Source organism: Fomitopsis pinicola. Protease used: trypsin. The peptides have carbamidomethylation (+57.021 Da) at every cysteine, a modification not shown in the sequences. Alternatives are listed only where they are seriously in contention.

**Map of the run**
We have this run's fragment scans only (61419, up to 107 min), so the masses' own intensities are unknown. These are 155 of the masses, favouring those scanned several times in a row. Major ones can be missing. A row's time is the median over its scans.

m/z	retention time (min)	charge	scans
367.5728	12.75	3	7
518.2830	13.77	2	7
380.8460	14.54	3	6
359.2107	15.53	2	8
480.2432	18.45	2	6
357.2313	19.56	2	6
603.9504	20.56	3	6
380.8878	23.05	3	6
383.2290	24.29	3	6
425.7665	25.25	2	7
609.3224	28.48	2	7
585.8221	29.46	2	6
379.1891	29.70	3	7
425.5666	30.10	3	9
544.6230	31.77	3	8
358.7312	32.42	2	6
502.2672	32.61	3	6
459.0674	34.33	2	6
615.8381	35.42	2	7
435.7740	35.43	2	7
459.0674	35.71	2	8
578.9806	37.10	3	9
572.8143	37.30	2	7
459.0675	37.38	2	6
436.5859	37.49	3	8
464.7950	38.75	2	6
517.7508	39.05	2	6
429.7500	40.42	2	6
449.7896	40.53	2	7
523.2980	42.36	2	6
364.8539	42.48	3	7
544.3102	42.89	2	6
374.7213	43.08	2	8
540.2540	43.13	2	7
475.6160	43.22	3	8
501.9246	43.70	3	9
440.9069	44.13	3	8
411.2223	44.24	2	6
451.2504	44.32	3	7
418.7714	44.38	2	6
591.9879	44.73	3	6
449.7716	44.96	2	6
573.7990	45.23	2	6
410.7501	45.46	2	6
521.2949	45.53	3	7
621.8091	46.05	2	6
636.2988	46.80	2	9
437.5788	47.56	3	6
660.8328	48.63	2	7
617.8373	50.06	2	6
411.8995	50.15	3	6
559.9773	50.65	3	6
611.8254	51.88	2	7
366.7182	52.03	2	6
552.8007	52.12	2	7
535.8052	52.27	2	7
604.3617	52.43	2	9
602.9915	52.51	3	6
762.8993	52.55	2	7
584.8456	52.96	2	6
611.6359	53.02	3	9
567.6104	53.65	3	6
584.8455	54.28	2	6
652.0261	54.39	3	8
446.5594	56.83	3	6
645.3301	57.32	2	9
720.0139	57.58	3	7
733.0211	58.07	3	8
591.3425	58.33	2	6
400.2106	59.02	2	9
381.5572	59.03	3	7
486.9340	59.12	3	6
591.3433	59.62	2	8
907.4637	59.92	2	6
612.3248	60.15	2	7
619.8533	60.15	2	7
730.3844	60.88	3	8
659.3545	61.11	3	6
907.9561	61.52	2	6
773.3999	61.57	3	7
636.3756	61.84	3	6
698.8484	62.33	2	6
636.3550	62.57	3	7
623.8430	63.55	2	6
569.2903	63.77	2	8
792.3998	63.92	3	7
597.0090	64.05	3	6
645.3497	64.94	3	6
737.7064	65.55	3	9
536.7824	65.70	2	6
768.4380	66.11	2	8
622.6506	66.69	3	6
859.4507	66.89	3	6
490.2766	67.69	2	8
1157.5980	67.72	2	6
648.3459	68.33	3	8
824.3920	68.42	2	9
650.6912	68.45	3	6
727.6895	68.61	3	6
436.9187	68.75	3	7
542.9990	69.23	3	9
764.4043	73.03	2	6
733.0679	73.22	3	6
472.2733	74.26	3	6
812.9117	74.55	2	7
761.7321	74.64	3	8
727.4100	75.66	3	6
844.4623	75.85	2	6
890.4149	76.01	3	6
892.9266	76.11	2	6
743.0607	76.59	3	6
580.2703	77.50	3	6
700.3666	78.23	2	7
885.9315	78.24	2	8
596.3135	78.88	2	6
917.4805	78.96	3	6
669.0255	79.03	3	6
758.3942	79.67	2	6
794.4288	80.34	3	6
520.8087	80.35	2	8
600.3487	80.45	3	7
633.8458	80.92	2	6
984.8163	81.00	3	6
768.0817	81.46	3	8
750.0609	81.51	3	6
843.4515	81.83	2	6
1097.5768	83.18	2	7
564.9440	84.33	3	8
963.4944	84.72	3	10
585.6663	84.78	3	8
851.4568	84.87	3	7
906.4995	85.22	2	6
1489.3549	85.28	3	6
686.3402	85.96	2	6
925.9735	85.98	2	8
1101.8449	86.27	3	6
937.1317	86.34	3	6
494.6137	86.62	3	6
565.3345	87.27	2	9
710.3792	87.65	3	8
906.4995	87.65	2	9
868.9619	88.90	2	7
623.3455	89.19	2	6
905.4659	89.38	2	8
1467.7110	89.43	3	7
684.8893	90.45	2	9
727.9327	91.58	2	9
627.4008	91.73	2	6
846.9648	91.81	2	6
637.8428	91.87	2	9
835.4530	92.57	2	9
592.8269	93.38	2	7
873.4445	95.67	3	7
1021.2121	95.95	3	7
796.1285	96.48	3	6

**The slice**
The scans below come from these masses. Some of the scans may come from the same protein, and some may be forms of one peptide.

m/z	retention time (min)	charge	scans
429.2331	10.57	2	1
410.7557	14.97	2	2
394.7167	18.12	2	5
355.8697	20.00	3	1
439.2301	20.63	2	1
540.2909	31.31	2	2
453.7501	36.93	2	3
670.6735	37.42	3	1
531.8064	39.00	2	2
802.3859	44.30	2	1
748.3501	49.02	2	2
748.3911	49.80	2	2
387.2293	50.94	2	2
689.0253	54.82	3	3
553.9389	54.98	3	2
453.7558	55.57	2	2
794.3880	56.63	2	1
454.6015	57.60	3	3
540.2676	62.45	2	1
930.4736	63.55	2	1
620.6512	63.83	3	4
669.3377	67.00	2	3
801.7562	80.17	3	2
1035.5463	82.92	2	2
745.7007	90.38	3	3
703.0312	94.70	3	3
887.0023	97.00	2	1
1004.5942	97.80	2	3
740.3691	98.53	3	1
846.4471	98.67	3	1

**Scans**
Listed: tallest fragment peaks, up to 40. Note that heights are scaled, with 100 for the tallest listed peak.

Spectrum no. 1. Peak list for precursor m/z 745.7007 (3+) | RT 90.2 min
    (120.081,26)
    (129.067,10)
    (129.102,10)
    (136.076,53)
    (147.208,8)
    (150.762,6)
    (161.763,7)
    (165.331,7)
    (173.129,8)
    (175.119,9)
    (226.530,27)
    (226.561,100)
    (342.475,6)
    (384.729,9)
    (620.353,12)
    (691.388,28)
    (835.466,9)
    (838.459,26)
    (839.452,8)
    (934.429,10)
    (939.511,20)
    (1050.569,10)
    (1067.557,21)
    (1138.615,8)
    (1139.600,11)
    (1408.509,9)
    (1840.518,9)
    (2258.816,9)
Ions assigned: immonium F (120.081); b2 (129.067); immonium Y (136.076); y1 (175.119); y5 (620.353); y6 (691.388); y7 (838.459); b11 (934.429); y8 (939.511); y10 (1067.557); y11 (1138.615)
Peptide matches:
1. AGAGSATLSM[Oxidation]AYAGATFANALFR 90%

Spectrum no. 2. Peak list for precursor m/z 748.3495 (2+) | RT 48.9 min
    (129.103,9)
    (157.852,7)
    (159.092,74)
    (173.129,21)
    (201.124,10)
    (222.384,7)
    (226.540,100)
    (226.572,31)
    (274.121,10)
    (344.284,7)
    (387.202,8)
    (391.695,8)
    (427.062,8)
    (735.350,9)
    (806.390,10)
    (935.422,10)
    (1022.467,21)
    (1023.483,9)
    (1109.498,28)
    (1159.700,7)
Ions assigned: y1-H2O (129.103); immonium W (159.092); a2 (173.129); b2 (201.124); int. WS (274.121); b3 (387.202); y7 (735.350); y8 (806.390); y9 (935.422); y10 (1022.467); y11 (1109.498)
Peptide matches:
1. SLWSSEATVDDSAK 90%

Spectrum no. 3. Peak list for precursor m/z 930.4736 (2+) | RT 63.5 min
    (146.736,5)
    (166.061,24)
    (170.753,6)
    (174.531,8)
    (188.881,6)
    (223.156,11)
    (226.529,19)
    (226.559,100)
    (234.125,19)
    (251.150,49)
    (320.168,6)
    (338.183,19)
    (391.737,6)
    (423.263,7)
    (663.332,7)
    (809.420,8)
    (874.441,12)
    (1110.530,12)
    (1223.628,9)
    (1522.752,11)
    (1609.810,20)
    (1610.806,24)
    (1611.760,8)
Ions assigned: a2 (223.156); b2 (251.150); b3-H2O (320.168); b3 (338.183); y3 (423.263); y5-NH3 (663.332); y9 (1110.530); y10 (1223.628); y13 (1522.752); y14 (1609.810); y14 isotope (1610.806)
Peptide matches:
1. IHSLGELTAEEQEYLK 90%

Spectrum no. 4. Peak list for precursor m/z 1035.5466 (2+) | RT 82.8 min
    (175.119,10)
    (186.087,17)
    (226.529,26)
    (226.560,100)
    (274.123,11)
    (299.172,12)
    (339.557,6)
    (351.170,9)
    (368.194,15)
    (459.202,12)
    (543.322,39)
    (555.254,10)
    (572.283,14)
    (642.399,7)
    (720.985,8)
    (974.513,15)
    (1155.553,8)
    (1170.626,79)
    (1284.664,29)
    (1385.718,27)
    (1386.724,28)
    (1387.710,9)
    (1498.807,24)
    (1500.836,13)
Ions assigned: y1 (175.119); b2 (186.087); int. IC (274.123); b3 (299.172); b4 (459.202); y5 (543.322); b5-NH3 (555.254); b5 (572.283); y6 (642.399); y9 (974.513); y11 (1170.626); y12 (1284.664); y13 (1385.718); y13 isotope (1386.724); y14 (1498.807)
Peptide matches:
1. ANICIITNPVNSMVPIASR 99%

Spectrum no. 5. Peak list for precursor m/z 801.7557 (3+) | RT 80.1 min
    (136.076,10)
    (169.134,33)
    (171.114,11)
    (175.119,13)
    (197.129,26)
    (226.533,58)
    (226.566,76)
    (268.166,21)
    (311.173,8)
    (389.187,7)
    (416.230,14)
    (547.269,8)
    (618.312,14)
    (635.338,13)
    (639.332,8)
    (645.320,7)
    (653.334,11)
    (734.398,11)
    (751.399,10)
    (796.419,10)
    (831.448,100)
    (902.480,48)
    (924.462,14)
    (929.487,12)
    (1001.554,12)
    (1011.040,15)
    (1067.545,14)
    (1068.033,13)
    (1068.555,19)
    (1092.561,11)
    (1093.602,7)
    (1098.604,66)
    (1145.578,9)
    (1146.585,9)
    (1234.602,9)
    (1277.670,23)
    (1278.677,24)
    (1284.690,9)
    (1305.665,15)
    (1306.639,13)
Ions assigned: none made
Peptide matches: unknown

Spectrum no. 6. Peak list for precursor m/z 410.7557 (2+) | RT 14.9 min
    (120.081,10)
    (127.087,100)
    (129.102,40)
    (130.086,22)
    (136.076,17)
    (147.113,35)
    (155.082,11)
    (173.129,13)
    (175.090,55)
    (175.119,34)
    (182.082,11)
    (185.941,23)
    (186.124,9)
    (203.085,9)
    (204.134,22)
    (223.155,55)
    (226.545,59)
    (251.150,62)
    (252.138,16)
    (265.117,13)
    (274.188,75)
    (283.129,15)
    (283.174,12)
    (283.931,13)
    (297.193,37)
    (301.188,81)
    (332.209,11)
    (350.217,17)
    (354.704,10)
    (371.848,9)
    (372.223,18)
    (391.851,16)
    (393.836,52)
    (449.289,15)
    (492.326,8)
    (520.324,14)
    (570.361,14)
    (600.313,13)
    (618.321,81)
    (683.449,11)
Ions assigned: y1-H2O (129.102); y1-NH3 (130.086); y1 (147.113); y2-H2O (186.124); y2 (204.134); a2 (223.155); b2 (251.150); y3-H2O (283.174); y3 (301.188); b3-H2O (332.209); b3 (350.217); y4 (372.223); b4 (449.289); a5 (492.326); b5 (520.324); y6 (570.361); y7 (683.449)
Peptide matches:
1. HLVVAPGK 99%

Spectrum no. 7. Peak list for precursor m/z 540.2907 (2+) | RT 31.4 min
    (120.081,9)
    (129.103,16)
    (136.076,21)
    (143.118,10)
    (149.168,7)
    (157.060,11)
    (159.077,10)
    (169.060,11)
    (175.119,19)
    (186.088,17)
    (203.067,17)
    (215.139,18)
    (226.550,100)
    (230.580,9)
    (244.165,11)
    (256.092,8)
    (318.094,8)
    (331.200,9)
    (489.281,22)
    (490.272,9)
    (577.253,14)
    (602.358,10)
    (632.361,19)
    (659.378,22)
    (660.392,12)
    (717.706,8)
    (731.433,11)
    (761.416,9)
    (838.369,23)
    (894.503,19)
Ions assigned: y1-H2O (129.103); immonium Y (136.076); b2-NH3 (169.060); b2 (186.088); y2 (244.165); y3 (331.200); y6 (632.361); y7 (731.433); y8 (894.503)
Peptide matches:
1. GQYVSLTSPK 99%

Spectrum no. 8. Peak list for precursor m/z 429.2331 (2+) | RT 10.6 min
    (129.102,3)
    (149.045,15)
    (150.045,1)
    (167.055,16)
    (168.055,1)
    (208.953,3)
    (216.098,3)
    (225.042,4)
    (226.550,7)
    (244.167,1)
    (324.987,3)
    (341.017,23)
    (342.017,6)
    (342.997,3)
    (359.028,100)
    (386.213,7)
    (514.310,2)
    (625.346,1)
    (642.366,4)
Ions assigned: b2 (216.098); y4 (386.213); y5 (514.310); y6-NH3 (625.346); y6 (642.366)
Peptide matches:
1. SQQKPGGR 90%

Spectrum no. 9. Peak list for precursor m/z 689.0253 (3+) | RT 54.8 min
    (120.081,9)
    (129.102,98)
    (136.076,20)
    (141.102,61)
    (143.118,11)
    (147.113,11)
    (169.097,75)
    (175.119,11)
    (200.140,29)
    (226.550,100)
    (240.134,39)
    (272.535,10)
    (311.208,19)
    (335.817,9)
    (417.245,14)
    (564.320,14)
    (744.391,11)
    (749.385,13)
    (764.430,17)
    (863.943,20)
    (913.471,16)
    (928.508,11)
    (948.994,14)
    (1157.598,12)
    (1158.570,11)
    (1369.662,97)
Ions assigned: immonium F (120.081); y1-H2O (129.102); immonium Y (136.076); a2 (141.102); y1 (147.113); b2 (169.097); int. AK (200.140); b3 (240.134); y5 (417.245); y6 (564.320); y14++ (749.385); y8 (764.430); y17++ (863.943); y18++ (913.471); y19++ (948.994); y11 (1157.598); y13 (1369.662)
Peptide matches:
1. APAVSAAKPDTEYSLFGGGVK 99%

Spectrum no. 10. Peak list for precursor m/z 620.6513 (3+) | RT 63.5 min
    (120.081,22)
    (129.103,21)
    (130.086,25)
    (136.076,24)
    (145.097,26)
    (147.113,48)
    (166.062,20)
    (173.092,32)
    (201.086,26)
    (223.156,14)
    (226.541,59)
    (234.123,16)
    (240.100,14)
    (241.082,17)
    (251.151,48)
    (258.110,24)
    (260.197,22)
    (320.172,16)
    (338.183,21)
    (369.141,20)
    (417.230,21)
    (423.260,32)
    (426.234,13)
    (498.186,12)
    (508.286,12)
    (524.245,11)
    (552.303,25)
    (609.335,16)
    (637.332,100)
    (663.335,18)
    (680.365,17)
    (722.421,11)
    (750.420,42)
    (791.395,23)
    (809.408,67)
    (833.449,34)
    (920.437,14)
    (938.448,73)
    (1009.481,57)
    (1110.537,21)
The same neutral mass as scan 3, in a different charge state and at about the same time. The peaks in common include that scan's b2, b3, y3 and y9.
Ions assigned: y1-H2O (129.103); y1-NH3 (130.086); immonium Y (136.076); int. TA-CO (145.097); y1 (147.113); int. TA (173.092); int. AE (201.086); a2 (223.156); int. EQ-H2O (240.100); b2 (251.151); int. EQ (258.110); y2 (260.197); b3-H2O (320.172); b3 (338.183); b8-H2O++ (417.230); y3 (423.260); b8++ (426.234); b5 (508.286); y4 (552.303); a6 (609.335); b6 (637.332); y5-NH3 (663.335); y5 (680.365); a7 (722.421); b7 (750.420); y6-H2O (791.395); y6 (809.408); b8-H2O (833.449); y7-H2O (920.437); y7 (938.448); y8 (1009.481); y9 (1110.537)
Peptide matches:
1. IHSLGELTAEEQEYLK 99%

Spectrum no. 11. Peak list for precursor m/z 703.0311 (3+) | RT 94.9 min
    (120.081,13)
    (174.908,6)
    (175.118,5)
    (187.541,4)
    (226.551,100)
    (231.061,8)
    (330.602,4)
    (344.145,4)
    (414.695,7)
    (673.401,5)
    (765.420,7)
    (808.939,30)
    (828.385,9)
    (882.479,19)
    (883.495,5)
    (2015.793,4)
Ions assigned: immonium F (120.081); y1 (175.118); b2 (231.061); b3 (344.145); y7 (673.401); y15++ (765.420); y16++ (808.939); y17++ (882.479)
Peptide matches:
1. DDLFSTNASVIRDLATAAAR 90%

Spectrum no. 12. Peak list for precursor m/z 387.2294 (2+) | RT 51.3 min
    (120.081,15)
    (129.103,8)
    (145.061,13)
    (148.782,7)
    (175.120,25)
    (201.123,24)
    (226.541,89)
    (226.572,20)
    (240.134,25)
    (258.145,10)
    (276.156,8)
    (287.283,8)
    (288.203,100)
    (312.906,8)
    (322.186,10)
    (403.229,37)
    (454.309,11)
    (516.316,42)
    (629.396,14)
Ions assigned: b2 (145.061); y1 (175.120); int. SL (201.123); b3-H2O (240.134); b3 (258.145); y2 (288.203); y3 (403.229); y4 (516.316); y5 (629.396)
Peptide matches:
1. GSLLDLR 98%

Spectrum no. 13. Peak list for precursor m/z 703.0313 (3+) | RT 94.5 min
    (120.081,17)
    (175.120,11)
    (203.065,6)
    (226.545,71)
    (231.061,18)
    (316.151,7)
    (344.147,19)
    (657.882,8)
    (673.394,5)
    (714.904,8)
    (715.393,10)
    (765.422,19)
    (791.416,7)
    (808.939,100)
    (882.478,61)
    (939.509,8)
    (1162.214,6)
Same precursor as scan 11 and at about the same time. Recurring here: that scan's b2, b3, y1, y7, y15++, y16++ and y17++.
Ions assigned: immonium F (120.081); y1 (175.120); a2 (203.065); b2 (231.061); a3 (316.151); b3 (344.147); y13++ (657.882); y7 (673.394); y14++ (714.904); y15++ (765.422); y16++ (808.939); y17++ (882.478)
Peptide matches:
1. DDLFSTNASVIRDLATAAAR 90%

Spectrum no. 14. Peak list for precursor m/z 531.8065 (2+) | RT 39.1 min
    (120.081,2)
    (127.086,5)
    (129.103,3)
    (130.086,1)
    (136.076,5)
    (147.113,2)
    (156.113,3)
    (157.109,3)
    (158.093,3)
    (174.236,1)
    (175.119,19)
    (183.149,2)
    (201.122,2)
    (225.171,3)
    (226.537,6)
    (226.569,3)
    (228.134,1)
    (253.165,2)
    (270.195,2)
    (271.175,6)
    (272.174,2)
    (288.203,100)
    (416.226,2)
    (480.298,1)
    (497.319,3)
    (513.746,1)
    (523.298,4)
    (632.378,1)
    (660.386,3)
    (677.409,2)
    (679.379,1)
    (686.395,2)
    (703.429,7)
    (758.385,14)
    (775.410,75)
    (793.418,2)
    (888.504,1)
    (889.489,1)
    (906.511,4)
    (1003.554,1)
Ions assigned: immonium Y (136.076); y1-H2O (157.109); y1-NH3 (158.093); y1 (175.119); int. LN (228.134); b2-NH3 (253.165); b2 (270.195); y2-NH3 (271.175); y2 (288.203); b4-NH3 (480.298); b4 (497.319); prec-NH3++ (523.298); b5 (660.386); y5 (679.379); b6-NH3 (758.385); b6 (775.410); y6 (793.418); b7 (888.504); y7-NH3 (889.489); y7 (906.511)
Peptide matches:
1. RLNLYDIR 99%

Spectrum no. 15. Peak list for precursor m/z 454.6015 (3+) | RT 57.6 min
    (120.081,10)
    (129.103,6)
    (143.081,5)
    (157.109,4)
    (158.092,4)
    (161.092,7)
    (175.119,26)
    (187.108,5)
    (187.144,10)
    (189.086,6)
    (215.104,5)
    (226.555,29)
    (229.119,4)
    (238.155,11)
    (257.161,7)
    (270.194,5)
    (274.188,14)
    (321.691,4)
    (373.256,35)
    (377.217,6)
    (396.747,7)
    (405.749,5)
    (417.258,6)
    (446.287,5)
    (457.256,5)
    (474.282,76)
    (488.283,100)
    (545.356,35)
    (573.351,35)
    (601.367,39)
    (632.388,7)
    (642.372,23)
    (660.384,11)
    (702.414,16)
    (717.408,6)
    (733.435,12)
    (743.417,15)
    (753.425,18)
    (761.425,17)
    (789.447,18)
Ions assigned: immonium F (120.081); y1-H2O (157.109); y1-NH3 (158.092); int. ST-CO (161.092); y1 (175.119); int. VS (187.108); int. ST (189.086); int. DV (215.104); int. LD (229.119); y2-NH3 (257.161); b2 (270.194); y2 (274.188); b6-H2O++ (321.691); y3 (373.256); b3 (417.258); a4 (446.287); b4-NH3 (457.256); b4 (474.282); y4 (488.283); a5 (545.356); b5 (573.351); y5 (601.367); a6 (632.388); b6-H2O (642.372); b6 (660.384); y6 (702.414); a7 (733.435); b7-H2O (743.417); b7 (761.425); y7 (789.447)
Peptide matches:
1. RIFGVSTLDVVR 99%

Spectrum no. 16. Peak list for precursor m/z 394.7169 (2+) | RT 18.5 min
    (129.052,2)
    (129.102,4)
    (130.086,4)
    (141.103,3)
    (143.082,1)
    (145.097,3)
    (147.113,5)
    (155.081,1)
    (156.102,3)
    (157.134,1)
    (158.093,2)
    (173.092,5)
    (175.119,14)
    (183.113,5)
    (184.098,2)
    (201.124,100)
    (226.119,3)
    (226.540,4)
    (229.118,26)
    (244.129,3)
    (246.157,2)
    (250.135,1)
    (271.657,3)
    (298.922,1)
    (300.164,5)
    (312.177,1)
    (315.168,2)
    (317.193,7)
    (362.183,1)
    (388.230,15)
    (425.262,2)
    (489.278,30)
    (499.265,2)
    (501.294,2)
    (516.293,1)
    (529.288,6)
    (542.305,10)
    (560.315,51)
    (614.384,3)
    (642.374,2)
Ions assigned: int. AA (143.082); int. AT-CO (145.097); int. AT-H2O (155.081); y1-NH3 (158.093); int. AT (173.092); y1 (175.119); a2 (201.124); int. ATA-H2O (226.119); b2 (229.118); int. ATA (244.129); y2 (246.157); y6-H2O++ (271.657); y3-NH3 (300.164); int. ATAA (315.168); y3 (317.193); y4 (388.230); y5 (489.278); y6-H2O (542.305); y6 (560.315)
Peptide matches:
1. DLATAAAR 99%

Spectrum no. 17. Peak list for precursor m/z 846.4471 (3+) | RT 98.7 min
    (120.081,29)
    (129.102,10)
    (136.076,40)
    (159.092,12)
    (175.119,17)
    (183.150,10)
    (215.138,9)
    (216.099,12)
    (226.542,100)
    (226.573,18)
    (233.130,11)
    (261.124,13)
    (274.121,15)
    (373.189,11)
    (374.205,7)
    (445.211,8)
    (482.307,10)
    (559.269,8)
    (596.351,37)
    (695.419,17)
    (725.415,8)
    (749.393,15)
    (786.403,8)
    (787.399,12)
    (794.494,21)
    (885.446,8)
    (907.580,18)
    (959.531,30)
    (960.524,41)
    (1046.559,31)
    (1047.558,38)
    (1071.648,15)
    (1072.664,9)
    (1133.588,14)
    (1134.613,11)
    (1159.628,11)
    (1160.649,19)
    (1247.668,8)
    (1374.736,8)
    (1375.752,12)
Ions assigned: immonium F (120.081); y1 (175.119); y6 (596.351); y7 (695.419); y8 (794.494); y9 (907.580); y14-NH3 (1375.752)
Peptide matches:
1. GFEADQLEAALEGAEVIVVPAGVPR 60%
2. other 40%

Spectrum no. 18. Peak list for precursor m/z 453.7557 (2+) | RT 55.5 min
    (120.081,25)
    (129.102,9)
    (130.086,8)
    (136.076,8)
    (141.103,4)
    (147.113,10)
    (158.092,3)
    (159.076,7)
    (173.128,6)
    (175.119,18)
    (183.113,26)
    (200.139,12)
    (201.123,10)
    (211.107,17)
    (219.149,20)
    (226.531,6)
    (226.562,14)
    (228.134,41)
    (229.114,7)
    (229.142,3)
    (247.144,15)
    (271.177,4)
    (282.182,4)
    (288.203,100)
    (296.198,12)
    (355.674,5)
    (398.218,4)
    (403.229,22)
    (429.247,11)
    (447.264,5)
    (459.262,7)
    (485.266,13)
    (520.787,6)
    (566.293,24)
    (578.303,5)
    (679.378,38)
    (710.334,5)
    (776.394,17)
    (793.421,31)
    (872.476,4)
Relative to scan 14, this peptide measures about 156.10 Da lighter. The peaks in common include that scan's y1, y2, y5 and y6.
Ions assigned: immonium Y (136.076); y1-NH3 (158.092); y1 (175.119); a2 (200.139); b2-NH3 (211.107); b2 (228.134); y2-NH3 (271.177); y2 (288.203); y3 (403.229); y4 (566.293); y5 (679.378); y6-NH3 (776.394); y6 (793.421)
Peptide matches:
1. LNLYDIR 99%

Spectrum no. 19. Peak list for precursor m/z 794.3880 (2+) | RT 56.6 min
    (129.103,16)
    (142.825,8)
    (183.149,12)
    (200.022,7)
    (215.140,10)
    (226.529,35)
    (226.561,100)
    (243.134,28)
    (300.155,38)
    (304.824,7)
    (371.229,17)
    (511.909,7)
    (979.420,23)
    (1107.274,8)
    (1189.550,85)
Ions assigned: a2 (215.140); b2 (243.134); b3 (300.155); y8 (979.420); y10 (1189.550)
Peptide matches:
1. LEGVPLGMEEETQR 90%

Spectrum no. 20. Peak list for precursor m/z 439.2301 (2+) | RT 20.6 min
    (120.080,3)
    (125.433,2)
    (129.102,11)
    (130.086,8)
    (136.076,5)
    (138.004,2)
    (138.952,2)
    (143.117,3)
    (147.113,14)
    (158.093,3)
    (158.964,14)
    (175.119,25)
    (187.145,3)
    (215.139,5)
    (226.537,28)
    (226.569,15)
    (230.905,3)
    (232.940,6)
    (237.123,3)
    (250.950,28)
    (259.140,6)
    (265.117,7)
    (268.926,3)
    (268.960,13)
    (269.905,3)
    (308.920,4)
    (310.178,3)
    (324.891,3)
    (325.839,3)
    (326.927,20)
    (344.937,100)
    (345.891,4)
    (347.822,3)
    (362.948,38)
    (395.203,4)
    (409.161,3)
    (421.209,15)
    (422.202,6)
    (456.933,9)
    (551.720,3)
Ions assigned: none made
Peptide matches: unknown

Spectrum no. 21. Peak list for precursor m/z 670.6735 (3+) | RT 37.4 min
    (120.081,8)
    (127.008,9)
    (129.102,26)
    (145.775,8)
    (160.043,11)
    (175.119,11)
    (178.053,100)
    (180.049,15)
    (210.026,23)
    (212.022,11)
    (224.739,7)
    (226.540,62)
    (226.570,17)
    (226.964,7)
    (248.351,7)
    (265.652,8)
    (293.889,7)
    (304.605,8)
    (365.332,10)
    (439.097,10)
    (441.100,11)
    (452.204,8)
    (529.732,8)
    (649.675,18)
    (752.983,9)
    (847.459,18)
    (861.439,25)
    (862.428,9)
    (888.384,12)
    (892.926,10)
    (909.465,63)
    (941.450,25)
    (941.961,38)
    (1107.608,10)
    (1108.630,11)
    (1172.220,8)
Ions assigned: immonium F (120.081); y1 (175.119); b8++ (452.204); y8 (847.459); y16++ (892.926); y17++ (941.450); y10 (1107.608)
Peptide matches:
1. KPGM[Oxidation]SRDDLFSTNASVIR 90%

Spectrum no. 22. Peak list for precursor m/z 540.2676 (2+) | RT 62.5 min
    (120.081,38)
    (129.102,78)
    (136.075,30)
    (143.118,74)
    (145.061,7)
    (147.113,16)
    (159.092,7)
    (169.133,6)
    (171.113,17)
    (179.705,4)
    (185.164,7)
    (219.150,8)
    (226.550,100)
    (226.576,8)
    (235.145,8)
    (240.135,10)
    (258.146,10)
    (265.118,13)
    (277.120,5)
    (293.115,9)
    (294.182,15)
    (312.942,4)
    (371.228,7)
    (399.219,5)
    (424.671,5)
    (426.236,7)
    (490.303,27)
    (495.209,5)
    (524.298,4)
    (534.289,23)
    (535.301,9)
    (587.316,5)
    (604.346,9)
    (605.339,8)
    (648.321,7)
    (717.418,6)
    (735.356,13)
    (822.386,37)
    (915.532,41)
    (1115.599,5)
Ions assigned: b2 (145.061); immonium W (159.092); b3-H2O (240.135); b3 (258.146); y4 (648.321); y5 (735.356); y6 (822.386)
Peptide matches:
1. SGLSSWTWR 90%

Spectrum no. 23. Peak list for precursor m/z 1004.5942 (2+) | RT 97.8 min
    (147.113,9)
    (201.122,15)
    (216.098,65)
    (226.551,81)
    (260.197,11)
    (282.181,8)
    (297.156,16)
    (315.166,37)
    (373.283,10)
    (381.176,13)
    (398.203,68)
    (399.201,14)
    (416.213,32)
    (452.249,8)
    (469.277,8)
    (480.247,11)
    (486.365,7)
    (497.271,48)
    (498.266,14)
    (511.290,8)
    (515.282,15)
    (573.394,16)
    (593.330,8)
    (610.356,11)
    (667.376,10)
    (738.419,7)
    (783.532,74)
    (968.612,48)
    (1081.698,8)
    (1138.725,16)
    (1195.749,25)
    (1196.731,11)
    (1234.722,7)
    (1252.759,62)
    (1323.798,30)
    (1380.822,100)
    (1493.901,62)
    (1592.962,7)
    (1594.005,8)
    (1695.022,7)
Ions assigned: y1 (147.113); int. VT (201.122); b2 (216.098); y2 (260.197); b3-H2O (297.156); b3 (315.166); y3 (373.283); b4-H2O (398.203); b4 (416.213); y4 (486.365); b5-H2O (497.271); b5 (515.282); y5 (573.394); b6-H2O (610.356); b7-H2O (667.376); b8-H2O (738.419); y7 (783.532); y9 (968.612); y10 (1081.698); y11 (1138.725); y12 (1195.749); y13 (1252.759); y14 (1323.798); y15 (1380.822); y16 (1493.901); y17 (1592.962)
Peptide matches:
1. TNVTVLGAGGGIGQPLSLLLK 99%

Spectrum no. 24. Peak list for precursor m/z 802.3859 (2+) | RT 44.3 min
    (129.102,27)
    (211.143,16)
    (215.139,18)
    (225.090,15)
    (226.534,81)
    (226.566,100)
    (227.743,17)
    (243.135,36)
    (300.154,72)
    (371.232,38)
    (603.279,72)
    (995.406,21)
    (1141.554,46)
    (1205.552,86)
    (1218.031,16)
Compared with scan 19, the neutral mass is about 16.00 Da heavier. Shared peaks include scan 19's b2 and b3. Shifted by that mass: scan 19's y8 to 995.406, y10 to 1205.552.
Ions assigned: int. PL (211.143); a2 (215.139); b2 (243.135); b3 (300.154); y10++ (603.279); y8 (995.406); y10-CH4SO (1141.554); y10 (1205.552)
Peptide matches:
1. LEGVPLGM[Oxidation]EEETQR 90%

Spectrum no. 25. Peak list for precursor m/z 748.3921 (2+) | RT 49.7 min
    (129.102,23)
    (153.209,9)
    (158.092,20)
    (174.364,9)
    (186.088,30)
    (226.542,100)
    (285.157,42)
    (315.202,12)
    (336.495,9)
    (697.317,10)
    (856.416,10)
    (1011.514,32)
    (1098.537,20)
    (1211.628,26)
Ions assigned: y1-H2O (129.102); a2 (158.092); b2 (186.088); b3 (285.157); y3 (315.202); y10 (1011.514); y11 (1098.537); y12 (1211.628)
Peptide matches:
1. NAVLSPDGVNVDPAK 90%

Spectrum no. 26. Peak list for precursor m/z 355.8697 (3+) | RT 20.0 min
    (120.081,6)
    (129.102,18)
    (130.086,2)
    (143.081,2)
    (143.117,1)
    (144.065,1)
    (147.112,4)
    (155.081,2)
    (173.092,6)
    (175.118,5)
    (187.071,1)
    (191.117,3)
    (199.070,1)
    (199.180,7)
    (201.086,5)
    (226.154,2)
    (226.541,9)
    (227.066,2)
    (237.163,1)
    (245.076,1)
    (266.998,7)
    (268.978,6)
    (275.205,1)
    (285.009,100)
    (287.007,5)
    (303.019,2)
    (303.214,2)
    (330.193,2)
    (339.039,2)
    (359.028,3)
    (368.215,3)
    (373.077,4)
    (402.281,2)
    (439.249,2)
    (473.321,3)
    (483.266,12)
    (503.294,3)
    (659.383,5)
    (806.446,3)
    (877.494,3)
Ions assigned: immonium F (120.081); y1-H2O (129.102); y1-NH3 (130.086); b2 (143.081); y1 (147.112); y2 (275.205)
Peptide matches:
1. AADTTAFIKK 90%

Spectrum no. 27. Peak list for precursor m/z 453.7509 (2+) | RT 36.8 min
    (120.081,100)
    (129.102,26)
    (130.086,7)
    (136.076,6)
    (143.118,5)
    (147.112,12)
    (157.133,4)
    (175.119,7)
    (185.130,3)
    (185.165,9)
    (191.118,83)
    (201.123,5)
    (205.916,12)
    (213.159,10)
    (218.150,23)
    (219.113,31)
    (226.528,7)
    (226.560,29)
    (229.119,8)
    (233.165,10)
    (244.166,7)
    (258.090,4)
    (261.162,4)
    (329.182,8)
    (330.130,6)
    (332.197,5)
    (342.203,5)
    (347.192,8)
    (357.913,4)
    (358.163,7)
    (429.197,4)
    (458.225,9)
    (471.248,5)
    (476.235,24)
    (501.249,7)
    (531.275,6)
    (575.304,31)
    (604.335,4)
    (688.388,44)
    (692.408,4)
Ions assigned: immonium F (120.081); y1-H2O (129.102); y1-NH3 (130.086); y1 (147.112); int. LV-CO (185.165); a2 (191.118); y2-NH3 (201.123); int. LV (213.159); y2 (218.150); b2 (219.113); int. VE (229.119); int. FL-CO (233.165); int. FL (261.162); y3-H2O (329.182); int. EEA (330.130); b3 (332.197); int. LVE (342.203); y3 (347.192); int. VEE (358.163); int. VEEA (429.197); y4-H2O (458.225); int. LVEE (471.248); y4 (476.235); y5 (575.304); y6 (688.388)
Peptide matches:
1. AFLVEEAK 99%

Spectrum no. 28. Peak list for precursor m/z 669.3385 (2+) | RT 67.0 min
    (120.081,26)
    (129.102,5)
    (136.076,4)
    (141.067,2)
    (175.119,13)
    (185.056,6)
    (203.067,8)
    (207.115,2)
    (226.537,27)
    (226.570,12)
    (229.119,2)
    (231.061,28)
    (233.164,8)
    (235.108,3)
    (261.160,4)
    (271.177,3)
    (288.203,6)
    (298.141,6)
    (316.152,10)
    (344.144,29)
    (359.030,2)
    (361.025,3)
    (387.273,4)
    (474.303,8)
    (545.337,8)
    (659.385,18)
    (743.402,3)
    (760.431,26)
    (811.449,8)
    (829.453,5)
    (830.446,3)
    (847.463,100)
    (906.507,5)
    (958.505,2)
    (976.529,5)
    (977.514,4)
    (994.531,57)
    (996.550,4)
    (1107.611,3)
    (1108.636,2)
Compared with scan 11, the neutral mass is about 769.41 Da lighter. Shared peaks include that scan's b2, b3 and y1.
Ions assigned: immonium F (120.081); y1 (175.119); a2 (203.067); int. FS-CO (207.115); int. DL (229.119); b2 (231.061); int. LF-CO (233.164); int. FS (235.108); int. LF (261.160); y2-NH3 (271.177); y2 (288.203); a3 (316.152); b3 (344.144); y3 (387.273); y4 (474.303); y5 (545.337); y6 (659.385); y7-NH3 (743.402); y7 (760.431); y8-H2O (829.453); y8 (847.463); y9-H2O (976.529); y9 (994.531); y10 (1107.611)
Peptide matches:
1. DDLFSTNASVIR 99%

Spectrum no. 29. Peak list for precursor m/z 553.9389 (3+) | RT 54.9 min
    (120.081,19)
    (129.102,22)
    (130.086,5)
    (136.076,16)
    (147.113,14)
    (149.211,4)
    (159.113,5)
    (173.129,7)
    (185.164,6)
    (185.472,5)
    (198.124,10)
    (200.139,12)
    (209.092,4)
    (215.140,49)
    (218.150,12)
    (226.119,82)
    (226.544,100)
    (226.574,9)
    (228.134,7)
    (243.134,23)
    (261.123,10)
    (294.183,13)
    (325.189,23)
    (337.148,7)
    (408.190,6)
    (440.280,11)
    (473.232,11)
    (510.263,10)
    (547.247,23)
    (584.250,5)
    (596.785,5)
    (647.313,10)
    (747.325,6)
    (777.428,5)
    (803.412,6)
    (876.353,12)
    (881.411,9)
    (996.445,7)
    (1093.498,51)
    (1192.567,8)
Ions assigned: immonium F (120.081); y1-H2O (129.102); y1-NH3 (130.086); immonium Y (136.076); y1 (147.113); int. PQ-CO (198.124); y2-H2O (200.139); a2 (215.140); y2 (218.150); int. PQ (226.119); int. QV (228.134); b2 (243.134); int. PQV (325.189); y12+++ (473.232); y4 (510.263); y9++ (547.247); int. PDFSH (584.250); y10++ (596.785); y5 (647.313); y7 (881.411); y8 (996.445); y9 (1093.498); y10 (1192.567)
Peptide matches:
1. IEPQVPDFSHYEAK 99%

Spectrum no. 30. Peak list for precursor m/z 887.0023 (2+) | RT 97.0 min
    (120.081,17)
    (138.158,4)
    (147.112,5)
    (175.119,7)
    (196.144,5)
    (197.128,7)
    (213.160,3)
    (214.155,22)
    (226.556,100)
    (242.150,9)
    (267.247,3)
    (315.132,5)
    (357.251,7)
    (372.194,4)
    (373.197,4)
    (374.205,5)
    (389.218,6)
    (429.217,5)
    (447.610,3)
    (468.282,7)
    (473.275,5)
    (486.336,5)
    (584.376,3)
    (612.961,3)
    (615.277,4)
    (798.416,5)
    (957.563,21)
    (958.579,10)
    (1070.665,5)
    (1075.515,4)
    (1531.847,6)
Ions assigned: immonium F (120.081); y1 (147.112); int. LV (213.160); a2 (214.155); b2 (242.150); int. GADA (315.132); y3 (357.251); b3-NH3 (372.194); int. LPY (374.205); b3 (389.218); b4-NH3 (429.217); y4-NH3 (468.282); int. PYLV (473.275); y5 (584.376); b6-NH3 (615.277); b8-H2O (798.416); y8 (957.563); y9 (1070.665); y14 (1531.847)
Peptide matches:
1. QLFGADALPYLVQPLK 90%

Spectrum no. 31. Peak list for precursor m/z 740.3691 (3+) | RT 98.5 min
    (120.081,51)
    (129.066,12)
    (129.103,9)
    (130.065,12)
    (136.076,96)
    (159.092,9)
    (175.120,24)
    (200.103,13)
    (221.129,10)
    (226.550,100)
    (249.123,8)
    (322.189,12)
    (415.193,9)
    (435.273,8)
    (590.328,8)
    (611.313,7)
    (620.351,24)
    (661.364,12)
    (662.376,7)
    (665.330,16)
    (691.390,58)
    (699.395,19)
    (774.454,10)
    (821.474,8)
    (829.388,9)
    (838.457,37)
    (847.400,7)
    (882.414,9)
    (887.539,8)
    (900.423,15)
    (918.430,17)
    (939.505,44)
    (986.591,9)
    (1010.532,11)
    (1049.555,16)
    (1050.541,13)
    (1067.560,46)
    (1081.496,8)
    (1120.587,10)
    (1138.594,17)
Compared with scan 1, this peptide measures about 15.99 Da lighter. The peaks in common include that scan's b2, y1, y5, y6, y7, y8, y10 and y11. Moved by the same mass: that scan's b11 to 918.430.
Ions assigned: immonium F (120.081); b2 (129.066); immonium Y (136.076); y1 (175.120); b3 (200.103); int. TF-CO (221.129); int. TF (249.123); y2 (322.189); b6 (415.193); y3 (435.273); b8-H2O (611.313); y5 (620.351); y6 (691.390); b10-H2O (829.388); y7 (838.457); b10 (847.400); b11-H2O (900.423); b11 (918.430); y8 (939.505); y9 (1010.532); y10-H2O (1049.555); y10-NH3 (1050.541); y10 (1067.560); b12 (1081.496); y11-H2O (1120.587); y11 (1138.594)
Peptide matches:
1. AGAGSATLSMAYAGATFANALFR 99%

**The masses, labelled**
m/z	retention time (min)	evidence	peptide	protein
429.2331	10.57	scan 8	SQQKPGGR	Ribosomal protein L34e (S8DUW6)
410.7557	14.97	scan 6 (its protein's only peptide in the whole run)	HLVVAPGK	Zn-dependent exopeptidase (S8FBQ5) (rests on one peptide)
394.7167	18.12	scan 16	DLATAAAR	malate dehydrogenase (S8DUW8)
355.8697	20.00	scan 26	AADTTAFIKK	Multifunctional tryptophan biosynthesis protein (S8EKW2)
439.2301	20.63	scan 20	unknown	-
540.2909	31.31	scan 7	GQYVSLTSPK	Activator of Hsp90 ATPase AHSA1-like N-terminal domain-containing protein (S8E1A7)
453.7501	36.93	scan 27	AFLVEEAK	Ribosomal protein L34e (S8DUW6)
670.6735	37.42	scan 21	KPGM[Oxidation]SRDDLFSTNASVIR	malate dehydrogenase (S8DUW8)
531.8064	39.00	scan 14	RLNLYDIR	malate dehydrogenase (S8DUW8)
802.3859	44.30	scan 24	LEGVPLGM[Oxidation]EEETQR	Activator of Hsp90 ATPase AHSA1-like N-terminal domain-containing protein (S8E1A7)
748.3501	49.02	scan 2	SLWSSEATVDDSAK	UNC-45/Cro1/She4 central domain-containing protein (S8G748)
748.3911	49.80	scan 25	NAVLSPDGVNVDPAK	Flavin reductase like domain-containing protein (S8FTC5)
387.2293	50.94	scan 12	GSLLDLR	Multifunctional tryptophan biosynthesis protein (S8EKW2)
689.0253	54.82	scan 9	APAVSAAKPDTEYSLFGGGVK	Activator of Hsp90 ATPase AHSA1-like N-terminal domain-containing protein (S8E1A7)
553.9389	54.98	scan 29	IEPQVPDFSHYEAK	Cytochrome b-c1 complex subunit Rieske, mitochondrial (S8FT46)
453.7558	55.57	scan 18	LNLYDIR	malate dehydrogenase (S8DUW8)
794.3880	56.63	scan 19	LEGVPLGMEEETQR	Activator of Hsp90 ATPase AHSA1-like N-terminal domain-containing protein (S8E1A7)
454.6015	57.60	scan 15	RIFGVSTLDVVR	malate dehydrogenase (S8DUW8)
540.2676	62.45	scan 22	SGLSSWTWR	UNC-45/Cro1/She4 central domain-containing protein (S8G748)
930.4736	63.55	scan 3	IHSLGELTAEEQEYLK	malate dehydrogenase (S8DUW8)
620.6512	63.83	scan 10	IHSLGELTAEEQEYLK	malate dehydrogenase (S8DUW8)
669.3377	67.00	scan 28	DDLFSTNASVIR	malate dehydrogenase (S8DUW8)
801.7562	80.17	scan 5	unknown	-
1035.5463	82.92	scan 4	ANICIITNPVNSMVPIASR	malate dehydrogenase (S8DUW8)
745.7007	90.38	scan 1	AGAGSATLSM[Oxidation]AYAGATFANALFR	malate dehydrogenase (S8DUW8)
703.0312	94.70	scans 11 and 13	DDLFSTNASVIRDLATAAAR	malate dehydrogenase (S8DUW8)
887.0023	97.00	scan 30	QLFGADALPYLVQPLK	UNC-45/Cro1/She4 central domain-containing protein (S8G748)
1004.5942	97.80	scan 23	TNVTVLGAGGGIGQPLSLLLK	malate dehydrogenase (S8DUW8)
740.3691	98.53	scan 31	AGAGSATLSMAYAGATFANALFR	malate dehydrogenase (S8DUW8)
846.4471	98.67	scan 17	GFEADQLEAALEGAEVIVVPAGVPR (uncertain)	malate dehydrogenase (S8DUW8), if the peptide is right

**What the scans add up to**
- Scans 1, 3, 4, 10, 11, 13, 14, 15, 16, 18, 21, 23, 28 and 31: 11 peptides of malate dehydrogenase (FOMPIDRAFT_1152597, S8DUW8, Fomitopsis schrenkii). These scans cover residues 24-44, 51-58, 103-128, 133-151, 163-174, 240-262 and 303-318 of its 336 residues. Scan 17 may belong here too.
- Scans 2, 22 and 30: 3 peptides of UNC-45/Cro1/She4 central domain-containing protein (FOMPIDRAFT_158901, S8G748, Fomitopsis schrenkii). These scans cover residues 118-126, 144-159 and 468-481 of its 653 residues.
- Scans 7, 9, 19 and 24: 3 peptides of Activator of Hsp90 ATPase AHSA1-like N-terminal domain-containing protein (FOMPIDRAFT_1125222, S8E1A7, Fomitopsis schrenkii). These scans cover residues 230-260 and 298-311 of its 316 residues.
- Scans 8 and 27: 2 peptides of Ribosomal protein L34e (FOMPIDRAFT_1025397, S8DUW6, Fomitopsis schrenkii). These scans cover residues 92-99 and 107-114 of its 115 residues.
- Scans 12 and 26: 2 peptides of Multifunctional tryptophan biosynthesis protein (FOMPIDRAFT_1045515, S8EKW2, Fomitopsis schrenkii). These scans cover residues 120-126 and 274-283 of its 290 residues.